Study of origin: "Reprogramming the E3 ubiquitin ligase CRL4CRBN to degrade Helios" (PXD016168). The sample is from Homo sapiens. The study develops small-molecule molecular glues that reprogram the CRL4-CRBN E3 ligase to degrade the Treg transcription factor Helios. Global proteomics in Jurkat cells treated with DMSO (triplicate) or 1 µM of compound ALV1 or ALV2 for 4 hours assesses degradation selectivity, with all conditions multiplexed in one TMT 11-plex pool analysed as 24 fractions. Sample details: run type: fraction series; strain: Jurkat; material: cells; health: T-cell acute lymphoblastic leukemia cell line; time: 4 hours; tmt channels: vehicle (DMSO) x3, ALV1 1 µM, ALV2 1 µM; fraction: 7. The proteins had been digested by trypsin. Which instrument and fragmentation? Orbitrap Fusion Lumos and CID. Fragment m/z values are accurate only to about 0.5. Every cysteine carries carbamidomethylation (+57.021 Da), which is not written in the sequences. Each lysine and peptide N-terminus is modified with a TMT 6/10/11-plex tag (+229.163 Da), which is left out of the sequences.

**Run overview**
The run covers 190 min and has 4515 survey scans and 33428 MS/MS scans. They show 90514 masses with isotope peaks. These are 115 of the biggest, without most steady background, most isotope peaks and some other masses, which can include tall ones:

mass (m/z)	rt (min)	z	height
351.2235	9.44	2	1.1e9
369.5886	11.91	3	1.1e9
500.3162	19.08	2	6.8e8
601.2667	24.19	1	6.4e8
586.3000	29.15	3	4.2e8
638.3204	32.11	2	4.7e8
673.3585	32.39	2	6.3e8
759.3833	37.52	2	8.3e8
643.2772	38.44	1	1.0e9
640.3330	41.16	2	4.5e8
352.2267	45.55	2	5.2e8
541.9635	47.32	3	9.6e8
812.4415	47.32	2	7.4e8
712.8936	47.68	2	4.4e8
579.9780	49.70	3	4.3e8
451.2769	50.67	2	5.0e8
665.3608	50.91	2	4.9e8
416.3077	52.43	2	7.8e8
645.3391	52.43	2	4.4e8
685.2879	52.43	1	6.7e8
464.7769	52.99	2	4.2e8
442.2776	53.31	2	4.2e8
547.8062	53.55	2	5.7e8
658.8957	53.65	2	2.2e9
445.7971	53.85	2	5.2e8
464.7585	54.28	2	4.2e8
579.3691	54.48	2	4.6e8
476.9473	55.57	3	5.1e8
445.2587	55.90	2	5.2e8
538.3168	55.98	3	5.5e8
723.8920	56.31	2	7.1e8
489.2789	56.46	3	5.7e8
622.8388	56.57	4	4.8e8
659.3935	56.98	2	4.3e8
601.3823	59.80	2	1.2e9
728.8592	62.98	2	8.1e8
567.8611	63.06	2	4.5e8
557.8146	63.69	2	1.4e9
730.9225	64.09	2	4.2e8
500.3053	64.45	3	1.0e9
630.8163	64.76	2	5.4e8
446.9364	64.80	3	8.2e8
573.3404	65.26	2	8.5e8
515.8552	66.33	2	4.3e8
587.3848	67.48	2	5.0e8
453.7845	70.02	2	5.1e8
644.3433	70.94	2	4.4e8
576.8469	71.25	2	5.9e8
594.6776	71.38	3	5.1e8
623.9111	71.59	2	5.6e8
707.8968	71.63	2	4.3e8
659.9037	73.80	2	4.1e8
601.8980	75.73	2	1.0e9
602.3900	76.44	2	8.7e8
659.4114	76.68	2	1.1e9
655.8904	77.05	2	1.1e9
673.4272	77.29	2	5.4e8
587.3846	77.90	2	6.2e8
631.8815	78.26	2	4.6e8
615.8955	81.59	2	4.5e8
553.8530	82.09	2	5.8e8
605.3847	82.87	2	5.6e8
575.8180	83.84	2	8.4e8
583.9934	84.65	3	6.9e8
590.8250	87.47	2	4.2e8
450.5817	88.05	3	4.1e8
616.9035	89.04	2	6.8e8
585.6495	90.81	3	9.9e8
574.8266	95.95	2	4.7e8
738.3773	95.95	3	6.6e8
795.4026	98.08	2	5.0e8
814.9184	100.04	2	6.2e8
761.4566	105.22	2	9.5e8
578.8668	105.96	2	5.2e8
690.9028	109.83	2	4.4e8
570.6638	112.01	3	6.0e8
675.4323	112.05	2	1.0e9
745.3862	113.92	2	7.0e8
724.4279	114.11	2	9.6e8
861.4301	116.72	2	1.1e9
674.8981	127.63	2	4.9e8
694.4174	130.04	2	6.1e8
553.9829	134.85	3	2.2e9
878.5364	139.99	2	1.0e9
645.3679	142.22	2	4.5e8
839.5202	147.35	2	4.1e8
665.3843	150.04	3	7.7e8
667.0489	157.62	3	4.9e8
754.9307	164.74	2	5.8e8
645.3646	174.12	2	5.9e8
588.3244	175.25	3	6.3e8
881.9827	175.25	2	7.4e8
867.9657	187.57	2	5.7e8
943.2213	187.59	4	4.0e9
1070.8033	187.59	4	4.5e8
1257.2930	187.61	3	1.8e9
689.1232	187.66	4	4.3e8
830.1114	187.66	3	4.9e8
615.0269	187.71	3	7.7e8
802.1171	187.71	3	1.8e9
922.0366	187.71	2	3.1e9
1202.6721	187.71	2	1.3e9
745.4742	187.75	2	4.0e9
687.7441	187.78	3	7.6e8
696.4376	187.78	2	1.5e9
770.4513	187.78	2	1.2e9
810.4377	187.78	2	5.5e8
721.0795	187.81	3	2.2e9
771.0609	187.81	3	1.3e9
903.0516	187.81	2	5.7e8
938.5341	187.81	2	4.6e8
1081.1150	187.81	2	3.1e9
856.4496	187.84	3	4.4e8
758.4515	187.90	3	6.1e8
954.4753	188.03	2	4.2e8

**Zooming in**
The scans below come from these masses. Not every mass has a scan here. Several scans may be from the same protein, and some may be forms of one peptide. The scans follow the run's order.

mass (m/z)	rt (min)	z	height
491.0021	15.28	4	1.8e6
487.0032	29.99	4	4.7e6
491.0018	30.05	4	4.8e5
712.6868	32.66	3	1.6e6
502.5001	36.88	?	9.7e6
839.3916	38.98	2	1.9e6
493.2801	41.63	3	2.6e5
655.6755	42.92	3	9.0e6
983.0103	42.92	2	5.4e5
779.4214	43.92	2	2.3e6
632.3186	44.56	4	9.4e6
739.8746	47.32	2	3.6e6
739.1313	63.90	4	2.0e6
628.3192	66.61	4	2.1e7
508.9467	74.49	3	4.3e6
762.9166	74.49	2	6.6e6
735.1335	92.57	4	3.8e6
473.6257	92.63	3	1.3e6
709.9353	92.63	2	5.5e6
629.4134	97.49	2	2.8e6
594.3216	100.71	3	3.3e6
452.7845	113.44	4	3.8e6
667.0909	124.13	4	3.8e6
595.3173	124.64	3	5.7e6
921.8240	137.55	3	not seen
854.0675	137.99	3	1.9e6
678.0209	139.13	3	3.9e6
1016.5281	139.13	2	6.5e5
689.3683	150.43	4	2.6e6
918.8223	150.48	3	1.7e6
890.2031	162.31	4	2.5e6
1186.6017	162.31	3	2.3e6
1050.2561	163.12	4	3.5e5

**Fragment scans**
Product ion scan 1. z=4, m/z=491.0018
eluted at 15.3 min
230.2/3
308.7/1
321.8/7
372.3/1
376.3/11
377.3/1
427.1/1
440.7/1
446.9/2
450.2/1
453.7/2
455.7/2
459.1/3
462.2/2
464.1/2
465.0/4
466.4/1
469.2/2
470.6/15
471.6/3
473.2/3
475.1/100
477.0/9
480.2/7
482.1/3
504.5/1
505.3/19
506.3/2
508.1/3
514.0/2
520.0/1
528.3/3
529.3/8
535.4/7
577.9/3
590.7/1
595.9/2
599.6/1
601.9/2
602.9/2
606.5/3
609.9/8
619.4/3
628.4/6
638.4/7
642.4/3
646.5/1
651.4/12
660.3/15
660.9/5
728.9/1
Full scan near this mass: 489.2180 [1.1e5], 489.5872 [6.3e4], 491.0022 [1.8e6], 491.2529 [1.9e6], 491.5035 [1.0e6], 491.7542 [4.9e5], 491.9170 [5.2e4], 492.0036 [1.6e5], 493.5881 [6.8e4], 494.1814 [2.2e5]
Interpretation: RTEM(ox)EYYTHEK (99%)
Annotated peaks: y2 505.3; b8²⁺ 660.3; b8-H2O²⁺ 651.4; y1 376.3; b10³⁺ 529.3; b7²⁺ 609.9; y6²⁺ 535.4; b6²⁺ 528.3; y3 642.4; y2 iso1 506.3; b5²⁺ 446.9; y5²⁺ 453.7; y1 iso1 377.3

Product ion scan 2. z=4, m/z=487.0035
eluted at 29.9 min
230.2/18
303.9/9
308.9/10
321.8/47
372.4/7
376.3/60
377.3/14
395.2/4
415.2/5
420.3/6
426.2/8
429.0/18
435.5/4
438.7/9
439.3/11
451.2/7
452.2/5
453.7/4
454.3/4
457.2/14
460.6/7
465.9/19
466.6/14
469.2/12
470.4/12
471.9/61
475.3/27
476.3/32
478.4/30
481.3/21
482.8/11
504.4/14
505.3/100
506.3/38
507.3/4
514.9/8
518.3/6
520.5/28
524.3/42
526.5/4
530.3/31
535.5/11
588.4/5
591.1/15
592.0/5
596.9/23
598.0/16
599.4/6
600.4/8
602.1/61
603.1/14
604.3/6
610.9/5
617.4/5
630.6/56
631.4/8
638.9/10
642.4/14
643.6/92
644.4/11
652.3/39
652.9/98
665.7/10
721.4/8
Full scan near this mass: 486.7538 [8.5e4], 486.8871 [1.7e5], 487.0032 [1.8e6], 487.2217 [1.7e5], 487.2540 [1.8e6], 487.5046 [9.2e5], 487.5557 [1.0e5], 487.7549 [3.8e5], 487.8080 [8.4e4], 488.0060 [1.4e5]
Against scan 1, the neutral mass is about 15.99 Da lighter. Recurring here: that scan's y1, y2, y3, y5²⁺ and y6²⁺. Moved by the same mass, divided by the ion's charge: scan 1's b5²⁺ to 438.7, b6²⁺ to 520.5, b7²⁺ to 602.1, b8²⁺ to 652.3, b10³⁺ to 524.3.
Interpretation: RTEMEYYTHEK (99%)
Annotated peaks: y2 505.3; b7²⁺ 602.1; y1 376.3; y3²⁺ 321.8; b10³⁺ 524.3; b8²⁺ 652.3; y2 iso1 506.3; b6²⁺ 520.5; y1 iso1 377.3; y3 642.4; y6²⁺ 535.5; precursor-H2O⁴⁺ 482.8; b3²⁺ 308.9; y8²⁺ 665.7; b5²⁺ 438.7; a3 588.4; y5²⁺ 453.7

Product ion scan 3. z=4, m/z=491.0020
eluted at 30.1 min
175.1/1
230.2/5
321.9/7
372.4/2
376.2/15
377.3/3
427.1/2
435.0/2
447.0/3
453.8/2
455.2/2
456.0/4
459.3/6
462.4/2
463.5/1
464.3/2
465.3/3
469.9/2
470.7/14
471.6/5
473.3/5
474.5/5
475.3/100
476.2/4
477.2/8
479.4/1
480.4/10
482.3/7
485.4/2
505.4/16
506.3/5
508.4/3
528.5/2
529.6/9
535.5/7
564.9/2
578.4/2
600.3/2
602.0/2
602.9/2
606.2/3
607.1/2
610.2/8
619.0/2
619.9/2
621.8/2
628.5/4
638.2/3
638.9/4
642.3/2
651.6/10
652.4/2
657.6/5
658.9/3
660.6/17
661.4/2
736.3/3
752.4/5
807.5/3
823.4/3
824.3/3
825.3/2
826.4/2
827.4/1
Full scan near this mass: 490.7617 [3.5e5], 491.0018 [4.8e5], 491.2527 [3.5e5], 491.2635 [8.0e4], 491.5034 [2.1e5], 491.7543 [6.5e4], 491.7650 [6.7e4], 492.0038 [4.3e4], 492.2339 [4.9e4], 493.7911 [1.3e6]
Same precursor as scan 1, but 15 min later. Recurring here: scan 1's b7²⁺, b8²⁺, b10³⁺, y1, y2 and y3.
Interpretation: RTEM(ox)EYYTHEK (95%)
Annotated peaks: b8²⁺ 660.6; y2 505.4; y1 376.2; b8-H2O²⁺ 651.6; b9-H2O³⁺ 480.4; b10³⁺ 529.6; b7²⁺ 610.2; a2 459.3; y2 iso1 506.3; y1 iso1 377.3; y3 642.3

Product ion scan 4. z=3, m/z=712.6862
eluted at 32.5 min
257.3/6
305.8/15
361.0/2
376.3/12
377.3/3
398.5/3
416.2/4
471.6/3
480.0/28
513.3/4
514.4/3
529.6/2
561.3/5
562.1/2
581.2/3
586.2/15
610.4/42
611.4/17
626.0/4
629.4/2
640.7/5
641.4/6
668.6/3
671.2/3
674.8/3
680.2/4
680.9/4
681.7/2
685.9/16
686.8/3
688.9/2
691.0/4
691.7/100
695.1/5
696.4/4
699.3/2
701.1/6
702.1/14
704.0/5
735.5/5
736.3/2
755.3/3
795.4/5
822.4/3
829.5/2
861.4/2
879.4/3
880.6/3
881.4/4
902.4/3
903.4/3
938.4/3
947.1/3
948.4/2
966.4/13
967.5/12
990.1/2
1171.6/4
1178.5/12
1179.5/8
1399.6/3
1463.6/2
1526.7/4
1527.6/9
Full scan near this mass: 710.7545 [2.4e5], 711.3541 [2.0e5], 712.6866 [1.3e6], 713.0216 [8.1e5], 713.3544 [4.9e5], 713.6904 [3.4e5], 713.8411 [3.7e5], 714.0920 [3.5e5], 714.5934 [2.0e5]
Interpretation: ADM(ox)TASGSPDYGQPHK (99%)
Annotated peaks: y3 610.4; y6²⁺ 480.0; y3 iso1 611.4; y3²⁺ 305.8; y8²⁺ 586.2; b8 966.4; b10 1178.5; y1 376.3; b10 iso1 1179.5; y2²⁺ 257.3; b5 735.5; y5 795.4; y2 513.3; b13 1526.7; b2 416.2; b6 822.4; y1 iso1 377.3; b7 879.4; b8-H2O 948.4; b5 iso1 736.3; y9²⁺ 629.4

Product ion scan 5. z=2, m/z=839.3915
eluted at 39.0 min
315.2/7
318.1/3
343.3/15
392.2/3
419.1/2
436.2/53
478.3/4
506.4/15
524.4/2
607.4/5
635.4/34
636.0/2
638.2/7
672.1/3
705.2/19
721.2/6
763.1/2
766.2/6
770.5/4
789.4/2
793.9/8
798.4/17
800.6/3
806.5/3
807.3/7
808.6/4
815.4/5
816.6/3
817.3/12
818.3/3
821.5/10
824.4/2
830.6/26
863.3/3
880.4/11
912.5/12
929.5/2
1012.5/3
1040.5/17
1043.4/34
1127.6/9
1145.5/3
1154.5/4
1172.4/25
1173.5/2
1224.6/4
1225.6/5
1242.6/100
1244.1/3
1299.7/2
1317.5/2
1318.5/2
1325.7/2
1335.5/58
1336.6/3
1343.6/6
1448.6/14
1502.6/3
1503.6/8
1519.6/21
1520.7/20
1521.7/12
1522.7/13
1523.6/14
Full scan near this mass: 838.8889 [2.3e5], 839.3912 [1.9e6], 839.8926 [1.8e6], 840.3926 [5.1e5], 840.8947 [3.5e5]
Interpretation: LYEYNQSDTCR (99%)
Annotated peaks: b8 1242.6; y10 1335.5; y3 436.2; b3 635.4; y8 1043.4; precursor-H2O²⁺ 830.6; y9 1172.4; b6 1040.5; b4 798.4; b1 343.3; b2 506.4; b5 912.5; y7 880.4; b7 1127.6; b10 1503.6; a1 315.2; y5 638.2; b9 1343.6; a3 607.4; b8-NH3 1225.6; a4 770.5; y9-H2O 1154.5; b8-H2O 1224.6; a2 478.3; a6 1012.5; y2-NH3 318.1; y10 iso1 1336.6; y7-NH3 863.3; y9 iso1 1173.5; y3-NH3 419.1; b9-H2O 1325.7; y10-H2O 1317.5

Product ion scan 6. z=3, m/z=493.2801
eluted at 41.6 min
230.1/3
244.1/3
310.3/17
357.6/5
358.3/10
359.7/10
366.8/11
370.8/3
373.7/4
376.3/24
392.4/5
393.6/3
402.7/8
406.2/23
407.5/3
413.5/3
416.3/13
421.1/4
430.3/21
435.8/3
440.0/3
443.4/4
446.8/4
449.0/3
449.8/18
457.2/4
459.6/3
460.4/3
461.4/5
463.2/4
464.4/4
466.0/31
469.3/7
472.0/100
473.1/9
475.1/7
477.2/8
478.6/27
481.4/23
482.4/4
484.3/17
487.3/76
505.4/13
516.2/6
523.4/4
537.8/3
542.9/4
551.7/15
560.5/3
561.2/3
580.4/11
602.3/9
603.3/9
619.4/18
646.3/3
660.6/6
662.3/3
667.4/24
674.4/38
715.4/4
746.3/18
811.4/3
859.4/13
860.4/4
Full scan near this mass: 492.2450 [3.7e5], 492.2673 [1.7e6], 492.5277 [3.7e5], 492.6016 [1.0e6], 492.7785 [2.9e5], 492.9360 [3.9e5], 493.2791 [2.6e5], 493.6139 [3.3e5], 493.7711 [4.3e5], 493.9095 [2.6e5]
Interpretation: SPFLHSGM(ox)K (98%)
Annotated peaks: precursor-H2O³⁺ 487.3; b4 674.4; b7²⁺ 478.6; y4 667.4; y1 376.3; b5²⁺ 406.2; b6²⁺ 449.8; b8²⁺ 551.7; y2-H2O 505.4; y3 580.4; y1-H2O 358.3; y5²⁺ 402.7; y2 523.4; b5 811.4; b3 561.2

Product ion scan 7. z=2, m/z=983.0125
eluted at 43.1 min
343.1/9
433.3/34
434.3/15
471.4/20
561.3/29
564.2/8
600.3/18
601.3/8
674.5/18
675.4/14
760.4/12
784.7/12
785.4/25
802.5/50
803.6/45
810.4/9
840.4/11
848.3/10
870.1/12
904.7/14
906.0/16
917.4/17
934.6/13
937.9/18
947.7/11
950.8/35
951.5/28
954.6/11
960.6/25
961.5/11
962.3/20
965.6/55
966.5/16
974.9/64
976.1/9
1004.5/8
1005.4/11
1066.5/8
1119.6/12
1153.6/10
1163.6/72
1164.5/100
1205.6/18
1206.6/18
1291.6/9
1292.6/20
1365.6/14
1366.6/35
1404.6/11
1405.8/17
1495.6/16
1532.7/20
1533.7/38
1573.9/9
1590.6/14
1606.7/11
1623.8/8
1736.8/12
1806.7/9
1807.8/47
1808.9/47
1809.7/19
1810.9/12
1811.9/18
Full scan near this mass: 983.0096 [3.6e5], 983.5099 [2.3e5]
Interpretation: LQECSNSDQLQGK (99%)
Annotated peaks: b8 1163.6; precursor-NH3²⁺ 974.9; y5 802.5; y2 433.3; y3 561.3; y5-NH3 785.4; b2 471.4; b11 1532.7; b3 600.3; y4 674.5; y9 1205.6; y10 1365.6; b4 760.4; b10 1404.6; b6 961.5; b9 1291.6; b1 343.1; b3 iso1 601.3; y7 1004.5

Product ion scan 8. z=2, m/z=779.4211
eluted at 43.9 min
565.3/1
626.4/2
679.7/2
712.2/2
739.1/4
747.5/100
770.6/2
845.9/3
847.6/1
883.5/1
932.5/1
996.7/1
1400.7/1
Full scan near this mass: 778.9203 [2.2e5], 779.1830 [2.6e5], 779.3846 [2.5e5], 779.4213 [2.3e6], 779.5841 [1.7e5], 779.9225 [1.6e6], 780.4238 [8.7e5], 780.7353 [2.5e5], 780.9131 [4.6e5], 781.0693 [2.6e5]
Interpretation: ANM(ox)LQEYSK (90%)
Annotated peaks: y3 626.4; precursor-H2O²⁺ 770.6; b6 932.5

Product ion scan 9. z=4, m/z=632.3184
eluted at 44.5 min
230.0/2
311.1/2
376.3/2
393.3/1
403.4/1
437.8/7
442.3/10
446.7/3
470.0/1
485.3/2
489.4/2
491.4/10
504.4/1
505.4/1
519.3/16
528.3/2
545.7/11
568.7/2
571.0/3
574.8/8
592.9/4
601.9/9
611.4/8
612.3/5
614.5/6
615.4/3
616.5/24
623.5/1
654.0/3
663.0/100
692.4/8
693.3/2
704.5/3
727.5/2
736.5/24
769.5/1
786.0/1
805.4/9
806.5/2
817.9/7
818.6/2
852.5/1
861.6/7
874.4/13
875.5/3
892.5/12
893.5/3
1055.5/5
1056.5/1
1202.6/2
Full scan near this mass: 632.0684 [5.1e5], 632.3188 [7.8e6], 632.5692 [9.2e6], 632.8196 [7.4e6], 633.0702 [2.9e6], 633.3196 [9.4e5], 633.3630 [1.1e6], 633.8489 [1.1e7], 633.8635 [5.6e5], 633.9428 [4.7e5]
Interpretation: YPSDISYM(ox)PSYHAHQQK (99%)
Annotated peaks: y9²⁺ 663.0; y10²⁺ 736.5; b6-H2O 874.4; b6 892.5; y11³⁺ 545.7; y9³⁺ 442.3; y10³⁺ 491.4; b5 805.4; b8²⁺ 601.9; b4 692.4; y12³⁺ 574.8; y11²⁺ 817.9; y12²⁺ 861.6; b7 1055.5; b8-H2O²⁺ 592.9; y9-H2O²⁺ 654.0; b6-H2O iso1 875.5; b6 iso1 893.5; y7²⁺ 571.0; b8 1202.6; b4 iso1 693.3; b5 iso1 806.5; b7 iso1 1056.5

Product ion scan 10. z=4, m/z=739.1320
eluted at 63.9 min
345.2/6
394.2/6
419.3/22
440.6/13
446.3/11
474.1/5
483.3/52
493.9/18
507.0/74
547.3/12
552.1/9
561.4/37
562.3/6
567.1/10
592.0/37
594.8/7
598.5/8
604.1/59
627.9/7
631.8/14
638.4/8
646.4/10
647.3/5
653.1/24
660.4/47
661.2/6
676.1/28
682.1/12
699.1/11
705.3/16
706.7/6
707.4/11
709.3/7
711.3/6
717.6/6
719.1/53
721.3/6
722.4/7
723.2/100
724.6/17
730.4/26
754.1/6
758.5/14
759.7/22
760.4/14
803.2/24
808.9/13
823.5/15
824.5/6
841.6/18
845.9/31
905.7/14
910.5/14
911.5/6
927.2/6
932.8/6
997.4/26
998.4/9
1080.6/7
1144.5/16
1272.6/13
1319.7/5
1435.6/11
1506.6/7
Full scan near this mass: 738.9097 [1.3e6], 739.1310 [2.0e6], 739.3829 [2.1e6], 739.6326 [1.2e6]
Interpretation: KAEAQPVHQAYQM(ox)SSFEQPFR (99%)
Annotated peaks: y18³⁺ 723.2; b10³⁺ 507.0; b12³⁺ 604.1; b8²⁺ 660.4; b11³⁺ 561.4; b7²⁺ 592.0; b18³⁺ 845.9; y8 997.4; b13³⁺ 653.1; b17³⁺ 803.2; y3 419.3; b11²⁺ or b4-NH3 841.6; b5²⁺ 493.9; b9²⁺ 724.6; y9 1144.5; y6 823.5; y7 910.5; b12²⁺ 905.7; y10 1272.6; y13-H2O²⁺ 808.9; b14³⁺ 682.1; y4 547.3; y11 1435.6; y8 iso1 998.4; y12 1506.6; y11-H2O²⁺ 709.3; y10-H2O²⁺ 627.9; y6 iso1 824.5; b3²⁺ 394.2; y12²⁺ 754.1; y7 iso1 911.5; b8 1319.7

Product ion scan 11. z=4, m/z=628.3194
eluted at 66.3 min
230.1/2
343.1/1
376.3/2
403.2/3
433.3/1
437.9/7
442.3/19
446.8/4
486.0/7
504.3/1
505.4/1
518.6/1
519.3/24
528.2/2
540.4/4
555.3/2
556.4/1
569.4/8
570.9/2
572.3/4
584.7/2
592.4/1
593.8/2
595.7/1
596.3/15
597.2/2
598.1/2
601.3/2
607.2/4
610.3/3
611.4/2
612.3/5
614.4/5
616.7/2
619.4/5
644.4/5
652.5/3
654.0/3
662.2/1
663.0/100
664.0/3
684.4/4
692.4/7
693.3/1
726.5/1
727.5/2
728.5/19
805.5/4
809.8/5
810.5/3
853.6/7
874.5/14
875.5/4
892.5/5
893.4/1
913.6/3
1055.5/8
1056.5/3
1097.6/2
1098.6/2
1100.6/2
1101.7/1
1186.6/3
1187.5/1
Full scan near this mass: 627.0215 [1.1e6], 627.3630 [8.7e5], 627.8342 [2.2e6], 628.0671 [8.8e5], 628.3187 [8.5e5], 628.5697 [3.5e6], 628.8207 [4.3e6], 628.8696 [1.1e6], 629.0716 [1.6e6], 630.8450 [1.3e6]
Compared with scan 9, the neutral mass is about 16.00 Da lighter. The peaks in common include that scan's b4, b5, b6, b7, y9²⁺ and y9³⁺. Moved by the same mass, divided by the ion's charge: that scan's b8 to 1186.6, y10²⁺ to 728.5, y11²⁺ to 809.8, y12²⁺ to 853.6.
Interpretation: YPSDISYMPSYHAHQQK (99%)
Annotated peaks: y9²⁺ 663.0; b7-H2O²⁺ 519.3; y9³⁺ 442.3; y10²⁺ 728.5; b6-H2O 874.5; b7 1055.5; y12²⁺ 853.6; b4 692.4; y11²⁺ 809.8; b6 892.5; b5 805.5; b6-H2O iso1 875.5; y13³⁺ 607.2; b8 1186.6; y9-H2O²⁺ 654.0; b7 iso1 1056.5; y1 376.3; b4 iso1 693.3; b6 iso1 893.4; b8 iso1 1187.5

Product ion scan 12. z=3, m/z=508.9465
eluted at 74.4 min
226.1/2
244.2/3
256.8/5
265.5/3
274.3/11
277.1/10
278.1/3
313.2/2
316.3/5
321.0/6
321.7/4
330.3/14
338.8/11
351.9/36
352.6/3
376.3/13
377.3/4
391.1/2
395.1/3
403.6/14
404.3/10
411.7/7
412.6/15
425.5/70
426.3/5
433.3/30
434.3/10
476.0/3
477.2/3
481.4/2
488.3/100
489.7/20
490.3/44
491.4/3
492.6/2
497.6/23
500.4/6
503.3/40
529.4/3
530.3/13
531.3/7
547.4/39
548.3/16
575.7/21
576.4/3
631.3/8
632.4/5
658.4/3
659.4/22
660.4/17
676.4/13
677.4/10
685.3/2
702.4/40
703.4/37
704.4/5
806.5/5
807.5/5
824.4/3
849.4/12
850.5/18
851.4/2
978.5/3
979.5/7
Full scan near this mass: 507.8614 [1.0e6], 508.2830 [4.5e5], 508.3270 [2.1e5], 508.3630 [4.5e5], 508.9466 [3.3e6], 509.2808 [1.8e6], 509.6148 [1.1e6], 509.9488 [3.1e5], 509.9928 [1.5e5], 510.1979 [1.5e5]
Interpretation: LCQAFENGK (99%)
Annotated peaks: b5²⁺ 425.5; b4 702.4; y3 547.4; b4²⁺ 351.9; y2 433.3; y4-NH3 659.4; b8²⁺ 575.7; b6²⁺ 489.7; y3 iso1 548.3; y5²⁺ 412.6; y1 376.3; y3-NH3 530.3; y4 676.4; b5 849.4; y3²⁺ 274.3; y4²⁺ 338.8; y2 iso1 434.3; b3 631.3; y5-NH3 806.5; y1 iso1 377.3; b6 978.5; y4-H2O 658.4; y3-H2O 529.4

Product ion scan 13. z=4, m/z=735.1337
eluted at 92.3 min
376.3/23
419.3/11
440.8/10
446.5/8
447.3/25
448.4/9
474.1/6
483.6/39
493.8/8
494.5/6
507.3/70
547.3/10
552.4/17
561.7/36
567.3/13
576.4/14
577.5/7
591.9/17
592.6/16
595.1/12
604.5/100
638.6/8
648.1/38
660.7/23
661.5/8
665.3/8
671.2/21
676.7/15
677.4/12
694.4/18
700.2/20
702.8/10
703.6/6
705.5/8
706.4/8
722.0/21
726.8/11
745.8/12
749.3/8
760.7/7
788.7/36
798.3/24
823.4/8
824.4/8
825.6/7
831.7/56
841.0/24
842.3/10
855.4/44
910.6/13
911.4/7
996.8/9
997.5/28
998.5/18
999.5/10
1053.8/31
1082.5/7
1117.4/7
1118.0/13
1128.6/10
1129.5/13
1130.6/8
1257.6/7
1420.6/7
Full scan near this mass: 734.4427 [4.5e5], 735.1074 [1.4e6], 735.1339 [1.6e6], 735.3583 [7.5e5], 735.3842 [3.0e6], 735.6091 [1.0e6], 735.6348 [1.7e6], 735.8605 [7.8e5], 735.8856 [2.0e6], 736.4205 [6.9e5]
Relative to scan 10, this peptide measures about 15.99 Da lighter. Shared peaks include that scan's b10³⁺, b11³⁺, b12³⁺, y3, y4, y6, y7 and y8. Moved by the same mass, divided by the ion's charge: that scan's b13³⁺ to 648.1, y9 to 1128.6, y12²⁺ to 745.8.
Interpretation: KAEAQPVHQAYQMSSFEQPFR (99%)
Annotated peaks: b12³⁺ 604.5; b10³⁺ 507.3; b13³⁺ 648.1; b11³⁺ 561.7; y8 997.5; b8²⁺ 660.7; y8 iso1 998.5; y17³⁺ 694.4; b7²⁺ 591.9; y7 910.6; y12²⁺ 745.8; y3 419.3; y9 1128.6; y4 547.3; b5²⁺ 493.8; y6 823.4; y7 iso1 911.4

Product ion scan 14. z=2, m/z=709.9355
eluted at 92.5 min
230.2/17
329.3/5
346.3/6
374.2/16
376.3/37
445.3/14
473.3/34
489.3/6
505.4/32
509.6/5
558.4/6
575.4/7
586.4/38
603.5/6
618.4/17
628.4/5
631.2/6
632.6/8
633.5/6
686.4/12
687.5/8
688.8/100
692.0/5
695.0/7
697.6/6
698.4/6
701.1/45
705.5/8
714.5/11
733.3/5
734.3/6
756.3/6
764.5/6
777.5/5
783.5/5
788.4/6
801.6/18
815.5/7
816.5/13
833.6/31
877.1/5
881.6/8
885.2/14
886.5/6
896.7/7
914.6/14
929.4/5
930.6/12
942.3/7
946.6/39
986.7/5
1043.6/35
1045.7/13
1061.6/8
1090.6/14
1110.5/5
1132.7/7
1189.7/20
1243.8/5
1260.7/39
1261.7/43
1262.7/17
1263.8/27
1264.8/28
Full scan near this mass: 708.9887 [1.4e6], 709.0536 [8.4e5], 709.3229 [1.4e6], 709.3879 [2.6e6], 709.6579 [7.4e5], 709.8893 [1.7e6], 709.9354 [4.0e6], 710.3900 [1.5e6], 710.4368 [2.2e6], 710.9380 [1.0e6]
Interpretation: GSVLQSIEK (99%)
Annotated peaks: precursor-H2O²⁺ 701.1; y6 946.6; b4 586.4; y1 376.3; b8 1043.6; b3 473.3; y2 505.4; y5 833.6; b6 801.6; y3 618.4; b2 374.2; b7 914.6; a3 445.3; y5-NH3 816.5; y7 1045.7; b5 714.5; y4 705.5; b7-H2O 896.7; y5-H2O 815.5; y8 1132.7; b5-NH3 697.6; a2 346.3; b6-H2O 783.5

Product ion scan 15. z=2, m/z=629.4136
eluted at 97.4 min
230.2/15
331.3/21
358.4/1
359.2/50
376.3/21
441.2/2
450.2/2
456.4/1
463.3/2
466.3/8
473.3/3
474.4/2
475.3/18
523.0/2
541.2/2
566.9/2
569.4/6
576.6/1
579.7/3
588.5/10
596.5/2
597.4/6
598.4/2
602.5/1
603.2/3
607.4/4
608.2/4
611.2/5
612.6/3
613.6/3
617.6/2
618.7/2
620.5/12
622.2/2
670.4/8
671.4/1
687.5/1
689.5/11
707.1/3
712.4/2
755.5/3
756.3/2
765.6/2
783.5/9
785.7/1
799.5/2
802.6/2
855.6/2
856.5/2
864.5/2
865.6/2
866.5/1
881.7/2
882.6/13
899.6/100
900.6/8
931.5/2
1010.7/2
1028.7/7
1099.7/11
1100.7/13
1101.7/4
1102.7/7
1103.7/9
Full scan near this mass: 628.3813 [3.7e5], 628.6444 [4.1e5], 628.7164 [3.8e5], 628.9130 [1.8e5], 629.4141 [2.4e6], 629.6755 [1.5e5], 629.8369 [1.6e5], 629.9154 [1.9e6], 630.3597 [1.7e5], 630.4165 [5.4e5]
Interpretation: EPLTIVK (99%)
Annotated peaks: y6 899.6; b1 359.2; y1 376.3; a1 331.3; y2 475.3; b6 882.6; precursor-H2O²⁺ 620.5; y4 689.5; y3 588.5; b5 783.5; y6 iso1 900.6; b4 670.4; b3 569.4; a5 755.5; b5-H2O 765.6; y5 802.6; y6²⁺ 450.2

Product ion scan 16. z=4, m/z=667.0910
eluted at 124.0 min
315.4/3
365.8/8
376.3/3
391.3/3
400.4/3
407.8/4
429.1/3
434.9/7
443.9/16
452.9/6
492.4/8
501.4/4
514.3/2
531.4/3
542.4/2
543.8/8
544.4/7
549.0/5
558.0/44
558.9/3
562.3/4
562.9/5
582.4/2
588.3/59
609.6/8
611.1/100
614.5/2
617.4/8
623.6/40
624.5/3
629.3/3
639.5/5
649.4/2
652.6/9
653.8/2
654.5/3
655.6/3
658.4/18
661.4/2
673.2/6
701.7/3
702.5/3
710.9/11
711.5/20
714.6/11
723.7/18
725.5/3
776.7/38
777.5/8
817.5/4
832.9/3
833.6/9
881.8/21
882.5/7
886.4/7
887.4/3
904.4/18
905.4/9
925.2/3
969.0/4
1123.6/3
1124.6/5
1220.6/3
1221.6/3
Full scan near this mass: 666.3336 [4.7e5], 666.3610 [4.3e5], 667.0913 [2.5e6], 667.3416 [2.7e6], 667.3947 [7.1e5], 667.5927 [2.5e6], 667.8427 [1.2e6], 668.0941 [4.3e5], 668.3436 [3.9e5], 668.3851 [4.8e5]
Interpretation: FHDTSSPLMVTPPSAEAHWAVR (99%)
Annotated peaks: y11²⁺ 611.1; y16³⁺ 588.3; b8²⁺ 558.0; b9²⁺ 623.6; y14²⁺ 776.7; y16²⁺ 881.8; b6 904.4; b11²⁺ 723.7; b6-H2O²⁺ 443.9; b11-H2O²⁺ 714.6; y13²⁺ 710.9; b6 iso1 905.4; b7-H2O²⁺ 492.4; b4²⁺ 365.8; y17³⁺ 617.4; b6-H2O 886.4; b5 817.5; y10 1123.6; y15²⁺ 832.9; b6-H2O iso1 887.4; y17²⁺ 925.2; y4 531.4; b3 629.3; y11 1220.6; y12²⁺ 661.4

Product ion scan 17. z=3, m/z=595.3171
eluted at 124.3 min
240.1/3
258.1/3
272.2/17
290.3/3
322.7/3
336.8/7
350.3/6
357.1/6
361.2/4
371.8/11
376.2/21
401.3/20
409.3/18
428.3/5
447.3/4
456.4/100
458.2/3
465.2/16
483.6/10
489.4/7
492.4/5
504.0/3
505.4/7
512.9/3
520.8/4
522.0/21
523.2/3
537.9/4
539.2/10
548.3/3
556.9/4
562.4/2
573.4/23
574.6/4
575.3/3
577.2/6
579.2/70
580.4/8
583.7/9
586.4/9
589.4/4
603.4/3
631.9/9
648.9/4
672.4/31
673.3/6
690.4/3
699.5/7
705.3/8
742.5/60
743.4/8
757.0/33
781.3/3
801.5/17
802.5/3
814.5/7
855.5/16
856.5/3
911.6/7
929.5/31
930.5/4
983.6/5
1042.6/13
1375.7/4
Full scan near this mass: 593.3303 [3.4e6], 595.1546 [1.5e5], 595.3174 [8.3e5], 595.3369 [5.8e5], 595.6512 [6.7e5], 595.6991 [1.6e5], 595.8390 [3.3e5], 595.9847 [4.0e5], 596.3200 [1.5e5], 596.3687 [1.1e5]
Interpretation: MPDVEQLYGLHPR (99%)
Annotated peaks: b6-H2O²⁺ 456.4; y5 579.2; y6 742.5; b11²⁺ 757.0; b6 929.5; b4 672.4; b3 573.4; b7²⁺ 522.0; b5²⁺ 401.3; y3 409.3; b5 801.5; y2 272.2; b6²⁺ 465.2; y7 855.5; b7 1042.6; y6²⁺ or y9³⁺ 371.8; b9²⁺ 631.9; y6 iso1 743.4; y5 iso1 580.4; y4-NH3 505.4; b4 iso1 673.3; y8²⁺ 492.4; y7²⁺ 428.3; y8 983.6; b6 iso1 930.5; b10 1375.7; b1 361.2; y9²⁺ 556.9; b8²⁺ 603.4; y5²⁺ 290.3; b2 458.2; b7-H2O²⁺ 512.9; y7 iso1 856.5; b5 iso1 802.5; y5-NH3 562.4

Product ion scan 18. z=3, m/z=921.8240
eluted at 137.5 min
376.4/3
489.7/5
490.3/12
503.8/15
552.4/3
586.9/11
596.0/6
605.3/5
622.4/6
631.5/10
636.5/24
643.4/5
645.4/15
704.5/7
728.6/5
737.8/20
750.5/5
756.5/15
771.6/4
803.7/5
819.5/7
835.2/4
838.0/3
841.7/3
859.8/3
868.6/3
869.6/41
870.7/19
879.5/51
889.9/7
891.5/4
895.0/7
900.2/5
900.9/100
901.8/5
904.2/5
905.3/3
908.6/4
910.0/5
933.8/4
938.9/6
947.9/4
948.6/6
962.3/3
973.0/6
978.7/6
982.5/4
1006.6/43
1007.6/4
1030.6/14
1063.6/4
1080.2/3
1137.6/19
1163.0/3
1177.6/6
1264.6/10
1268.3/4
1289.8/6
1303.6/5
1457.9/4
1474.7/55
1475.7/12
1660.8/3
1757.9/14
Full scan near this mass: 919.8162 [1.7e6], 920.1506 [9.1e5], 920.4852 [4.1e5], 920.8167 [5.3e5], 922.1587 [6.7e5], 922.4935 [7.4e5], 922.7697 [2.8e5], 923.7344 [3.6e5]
Interpretation: EIGNLLHPSVPISNDEDVDNK (99%)
Annotated peaks: y11 1474.7; y14²⁺ 879.5; b7 1006.6; b6 869.6; b10-H2O²⁺ 636.5; y11²⁺ 737.8; b19²⁺ or y19-H2O²⁺ 1137.6; b6 iso1 870.7; b10²⁺ 645.4; b7²⁺ 503.8; b5 756.5; b17²⁺ 1030.6; y14 1757.9; y2 490.3; y11 iso1 1475.7; b9-H2O²⁺ 586.9; y9 1264.6; y4 704.5; y5 819.5; b9²⁺ 596.0; y6 948.6; b16²⁺ 973.0; a7 978.7; b10 1289.8; y8 1177.6; b12²⁺ 750.5; b4 643.4; y3 605.3; y15²⁺ 947.9; b7 iso1 1007.6; y7 1063.6; b15²⁺ 908.6; y1 376.4; b18²⁺ 1080.2; y13 1660.8; b8²⁺ 552.4

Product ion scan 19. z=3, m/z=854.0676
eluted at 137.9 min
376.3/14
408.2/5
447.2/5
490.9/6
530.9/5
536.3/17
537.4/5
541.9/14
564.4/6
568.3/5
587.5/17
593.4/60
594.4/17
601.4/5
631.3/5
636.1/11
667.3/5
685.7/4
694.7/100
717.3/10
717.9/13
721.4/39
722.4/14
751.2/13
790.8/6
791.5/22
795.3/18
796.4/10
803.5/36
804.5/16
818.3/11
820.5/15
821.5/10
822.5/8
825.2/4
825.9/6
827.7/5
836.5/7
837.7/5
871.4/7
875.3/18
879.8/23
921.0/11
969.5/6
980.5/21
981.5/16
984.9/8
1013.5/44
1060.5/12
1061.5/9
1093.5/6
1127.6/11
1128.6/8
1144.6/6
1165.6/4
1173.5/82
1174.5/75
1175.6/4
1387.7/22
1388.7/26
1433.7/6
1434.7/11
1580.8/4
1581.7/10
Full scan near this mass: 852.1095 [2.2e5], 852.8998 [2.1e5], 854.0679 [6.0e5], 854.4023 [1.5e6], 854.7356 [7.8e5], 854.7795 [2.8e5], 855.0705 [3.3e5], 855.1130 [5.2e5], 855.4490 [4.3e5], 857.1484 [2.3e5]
Interpretation: GCPSGDPCLPYFCVQGCK (99%)
Annotated peaks: y9²⁺ 694.7; b9 1173.5; b9 iso1 1174.5; y3 593.4; y4 721.4; b6 803.5; y12²⁺ 879.8; y9 1387.7; y6 980.5; b9²⁺ 587.5; y2 536.3; y3 iso1 594.4; y6 iso1 981.5; b6 iso1 804.5; y5 820.5; y4 iso1 722.4; y1 376.3; y10²⁺ 751.2; b8 1060.5; y7 1127.6; b10²⁺ 636.1; b11²⁺ 717.3; y5 iso1 821.5; b8 iso1 1061.5; b15²⁺ 984.9; y7²⁺ 564.4; b11 1433.7; y6²⁺ 490.9; b2 447.2; b4 631.3; y2 iso1 537.4; b12 1580.8

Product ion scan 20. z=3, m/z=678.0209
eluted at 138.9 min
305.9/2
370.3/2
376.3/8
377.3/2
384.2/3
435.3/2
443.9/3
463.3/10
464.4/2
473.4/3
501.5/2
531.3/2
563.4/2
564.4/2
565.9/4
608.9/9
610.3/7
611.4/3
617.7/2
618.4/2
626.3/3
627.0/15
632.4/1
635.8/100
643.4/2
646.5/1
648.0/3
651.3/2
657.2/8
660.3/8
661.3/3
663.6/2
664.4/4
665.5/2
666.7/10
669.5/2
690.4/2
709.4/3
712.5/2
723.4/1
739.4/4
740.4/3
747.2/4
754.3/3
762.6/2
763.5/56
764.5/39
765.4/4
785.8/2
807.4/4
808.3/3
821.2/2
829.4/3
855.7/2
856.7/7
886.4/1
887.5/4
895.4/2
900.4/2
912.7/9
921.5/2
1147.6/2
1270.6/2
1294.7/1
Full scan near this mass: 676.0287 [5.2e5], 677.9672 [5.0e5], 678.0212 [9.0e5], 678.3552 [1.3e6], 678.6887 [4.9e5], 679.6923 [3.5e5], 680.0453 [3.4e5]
Interpretation: SLSFVPGNDFEM(ox)SK (99%)
Annotated peaks: y9²⁺ 635.8; b5 763.5; y9-NH3²⁺ 627.0; y2 463.3; y1 376.3; y3 610.3; y4 739.4; b4 664.4; y3 iso1 611.4; y5²⁺ 443.9; y4 iso1 740.4; y2 iso1 464.4; y4²⁺ 370.3; y1 iso1 377.3

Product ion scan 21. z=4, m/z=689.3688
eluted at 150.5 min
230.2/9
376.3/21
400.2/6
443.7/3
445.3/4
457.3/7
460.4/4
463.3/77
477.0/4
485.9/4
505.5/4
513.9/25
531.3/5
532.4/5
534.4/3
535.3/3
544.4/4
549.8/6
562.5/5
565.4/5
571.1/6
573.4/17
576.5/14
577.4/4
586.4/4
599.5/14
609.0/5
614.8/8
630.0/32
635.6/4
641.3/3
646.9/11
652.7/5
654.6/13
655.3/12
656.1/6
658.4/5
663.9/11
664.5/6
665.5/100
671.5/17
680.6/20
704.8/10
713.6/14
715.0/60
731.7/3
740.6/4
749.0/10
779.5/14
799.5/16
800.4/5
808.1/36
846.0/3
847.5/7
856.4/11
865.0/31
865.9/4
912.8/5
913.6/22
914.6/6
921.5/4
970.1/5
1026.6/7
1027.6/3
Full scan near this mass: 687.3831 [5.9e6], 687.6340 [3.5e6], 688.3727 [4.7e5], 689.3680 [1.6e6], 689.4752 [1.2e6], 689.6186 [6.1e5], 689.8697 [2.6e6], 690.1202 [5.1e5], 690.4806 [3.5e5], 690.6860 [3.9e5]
Interpretation: LTEILNLNGEVACQDSSHPAK (99%)
Annotated peaks: y10²⁺ 665.5; y11²⁺ 715.0; y13²⁺ 808.1; y9²⁺ 630.0; y14²⁺ 865.0; b7²⁺ or y12-H2O³⁺ 513.9; b6 913.6; y1 376.3; b3 573.4; b5 799.5; b9²⁺ 599.5; y12²⁺ 779.5; b11²⁺ 713.6; b10²⁺ 663.9; b12²⁺ 749.0; b7 1026.6; b6 iso1 914.6; b5 iso1 800.4; y3 544.4; y15²⁺ 921.5; b7 iso1 1027.6

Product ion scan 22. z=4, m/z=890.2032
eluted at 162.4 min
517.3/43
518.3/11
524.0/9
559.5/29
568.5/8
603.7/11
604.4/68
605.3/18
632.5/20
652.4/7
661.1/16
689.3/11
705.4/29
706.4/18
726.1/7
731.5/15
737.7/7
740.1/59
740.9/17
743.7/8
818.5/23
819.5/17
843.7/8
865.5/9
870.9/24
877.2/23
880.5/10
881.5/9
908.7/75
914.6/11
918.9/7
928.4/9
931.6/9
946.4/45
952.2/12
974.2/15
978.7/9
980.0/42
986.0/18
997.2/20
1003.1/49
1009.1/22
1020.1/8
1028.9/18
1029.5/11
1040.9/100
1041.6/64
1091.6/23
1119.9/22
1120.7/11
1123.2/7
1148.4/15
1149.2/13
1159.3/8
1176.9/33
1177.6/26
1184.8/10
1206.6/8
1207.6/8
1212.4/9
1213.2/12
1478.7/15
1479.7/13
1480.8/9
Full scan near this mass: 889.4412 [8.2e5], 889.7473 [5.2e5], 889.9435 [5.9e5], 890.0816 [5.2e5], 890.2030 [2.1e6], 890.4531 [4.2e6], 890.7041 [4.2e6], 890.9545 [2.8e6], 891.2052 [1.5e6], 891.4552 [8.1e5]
Interpretation: FGAM(ox)GGGGPSAAGGGTPQPTATPTLNQLLTSPSSAR (90%)
Annotated peaks: y20²⁺ 1040.9; y6 604.4; y10-H2O 1041.6; b16²⁺ 740.1; y5 517.3; y24²⁺ 1176.9; y7 705.4; y8 818.5; y22²⁺ 1119.9; y6 iso1 605.3; y23²⁺ 1148.4; b16 1478.7; b16 iso1 1479.7; y5 iso1 518.3; y9-NH3 914.6; b8 880.5; y25²⁺ 1212.4; y9 931.6; y18²⁺ 928.4; b18-H2O²⁺ 843.7; b12 1206.6; y18-H2O²⁺ 918.9; b4 652.4

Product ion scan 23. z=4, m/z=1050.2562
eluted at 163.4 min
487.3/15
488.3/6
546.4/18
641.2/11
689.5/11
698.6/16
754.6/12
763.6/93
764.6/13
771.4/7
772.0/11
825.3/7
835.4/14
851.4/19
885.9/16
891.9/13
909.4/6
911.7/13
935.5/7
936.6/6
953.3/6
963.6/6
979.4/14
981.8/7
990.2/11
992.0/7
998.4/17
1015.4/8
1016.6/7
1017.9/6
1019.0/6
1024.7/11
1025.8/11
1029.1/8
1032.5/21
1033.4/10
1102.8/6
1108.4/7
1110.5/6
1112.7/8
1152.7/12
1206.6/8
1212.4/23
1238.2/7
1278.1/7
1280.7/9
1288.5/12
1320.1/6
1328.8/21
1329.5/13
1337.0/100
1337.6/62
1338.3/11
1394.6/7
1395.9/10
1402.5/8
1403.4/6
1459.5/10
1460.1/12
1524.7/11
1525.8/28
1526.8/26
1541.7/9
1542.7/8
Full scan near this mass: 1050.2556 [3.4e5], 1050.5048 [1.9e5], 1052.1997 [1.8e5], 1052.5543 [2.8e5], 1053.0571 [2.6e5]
Interpretation: VSAPPGTNAQQNMPPQMMGGPIQASAEVAQQGTM(ox)WQGR at M+1 (40%) / VSAPPGTNAQQNMPPQMM(ox)GGPIQASAEVAQQGTMWQGR at M+1 (20%) / VSAPPGTNAQQNMPPQM(ox)MGGPIQASAEVAQQGTMWQGR at M+1 (20%) / VSAPPGTNAQQNM(ox)PPQMMGGPIQASAEVAQQGTMWQGR at M+1 (5%)
Too few site-determining ions to place the modification firmly.
Annotated peaks (best match): y25²⁺ 1337.0; b13²⁺ 763.6; b13 1525.8; b13 iso1 1526.8; y7 851.4; y4 546.4; b3 487.3; y8 979.4; y24²⁺ 1288.5; b10 1152.7; b9 1024.7; b17²⁺ 990.2; y27²⁺ 1459.5; b11 1280.7; y26²⁺ 1402.5; b20²⁺ 1112.7; b8-H2O 935.5; b12 1394.6; b3 iso1 488.3

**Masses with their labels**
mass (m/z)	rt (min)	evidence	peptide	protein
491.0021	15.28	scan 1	RTEM(ox)EYYTHEK	LRIF1
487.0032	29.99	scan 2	RTEMEYYTHEK	LRIF1
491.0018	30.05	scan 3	RTEM(ox)EYYTHEK	LRIF1
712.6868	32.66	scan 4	ADM(ox)TASGSPDYGQPHK	FLI1
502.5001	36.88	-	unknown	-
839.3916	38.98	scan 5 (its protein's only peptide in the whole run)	LYEYNQSDTCR	KIZ (rests on one peptide)
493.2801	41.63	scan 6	SPFLHSGM(ox)K	ARID1A
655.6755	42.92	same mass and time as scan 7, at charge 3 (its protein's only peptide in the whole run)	LQECSNSDQLQGK	DNAAF2 (rests on one peptide)
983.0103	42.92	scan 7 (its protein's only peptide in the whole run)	LQECSNSDQLQGK	DNAAF2 (rests on one peptide)
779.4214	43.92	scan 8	ANM(ox)LQEYSK	ZNF148
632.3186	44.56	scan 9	YPSDISYM(ox)PSYHAHQQK	FLI1
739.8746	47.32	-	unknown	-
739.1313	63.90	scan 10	KAEAQPVHQAYQM(ox)SSFEQPFR	ZNF148
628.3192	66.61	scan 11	YPSDISYMPSYHAHQQK	FLI1
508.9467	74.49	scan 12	LCQAFENGK	ARHGAP45
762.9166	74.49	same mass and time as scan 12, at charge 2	LCQAFENGK	ARHGAP45
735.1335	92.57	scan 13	KAEAQPVHQAYQMSSFEQPFR	ZNF148
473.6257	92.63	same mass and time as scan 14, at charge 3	GSVLQSIEK	LRIF1
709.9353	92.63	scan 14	GSVLQSIEK	LRIF1
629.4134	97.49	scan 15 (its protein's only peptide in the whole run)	EPLTIVK	TSEN2 (rests on one peptide)
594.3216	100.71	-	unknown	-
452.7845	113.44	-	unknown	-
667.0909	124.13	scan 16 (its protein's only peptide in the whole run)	FHDTSSPLMVTPPSAEAHWAVR	EPS15L1 (or a close relative) (rests on one peptide)
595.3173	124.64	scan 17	MPDVEQLYGLHPR	FBXO38
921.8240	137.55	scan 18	EIGNLLHPSVPISNDEDVDNK	SARS1
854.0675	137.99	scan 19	GCPSGDPCLPYFCVQGCK	RECK
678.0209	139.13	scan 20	SLSFVPGNDFEM(ox)SK	ARID1A
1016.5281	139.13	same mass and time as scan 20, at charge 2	SLSFVPGNDFEM(ox)SK	ARID1A
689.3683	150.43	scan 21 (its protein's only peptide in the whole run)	LTEILNLNGEVACQDSSHPAK	RSPRY1 (rests on one peptide)
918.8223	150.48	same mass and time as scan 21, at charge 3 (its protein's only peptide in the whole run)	LTEILNLNGEVACQDSSHPAK	RSPRY1 (rests on one peptide)
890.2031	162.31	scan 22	FGAM(ox)GGGGPSAAGGGTPQPTATPTLNQLLTSPSSAR	ARID1A
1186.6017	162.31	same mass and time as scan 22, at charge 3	FGAM(ox)GGGGPSAAGGGTPQPTATPTLNQLLTSPSSAR	ARID1A
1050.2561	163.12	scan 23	VSAPPGTNAQQNMPPQMMGGPIQASAEVAQQGTM(ox)WQGR at M+1 (site uncertain)	ARID1A

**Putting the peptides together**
- Scans 1, 2, 3 and 14: 2 peptides of Ligand-dependent nuclear receptor-interacting factor 1 (LRIF1, Q5T3J3). These scans cover residues 501-509 and 692-702 of its 769 residues.
- Scans 4, 9 and 11: 2 peptides of Friend leukemia integration 1 transcription factor (FLI1, Q01543). These scans cover residues 32-47 and 381-397 of its 452 residues.
- Scans 6, 20, 22 and 23: 4 peptides of AT-rich interactive domain-containing protein 1A (ARID1A, O14497). These scans cover residues 271-306, 1464-1501, 1604-1612 and 1990-2003 of its 2285 residues.
- Scans 8, 10 and 13: 2 peptides of Zinc finger protein 148 (ZNF148, Q9UQR1). These scans cover residues 599-607 and 714-734 of its 794 residues.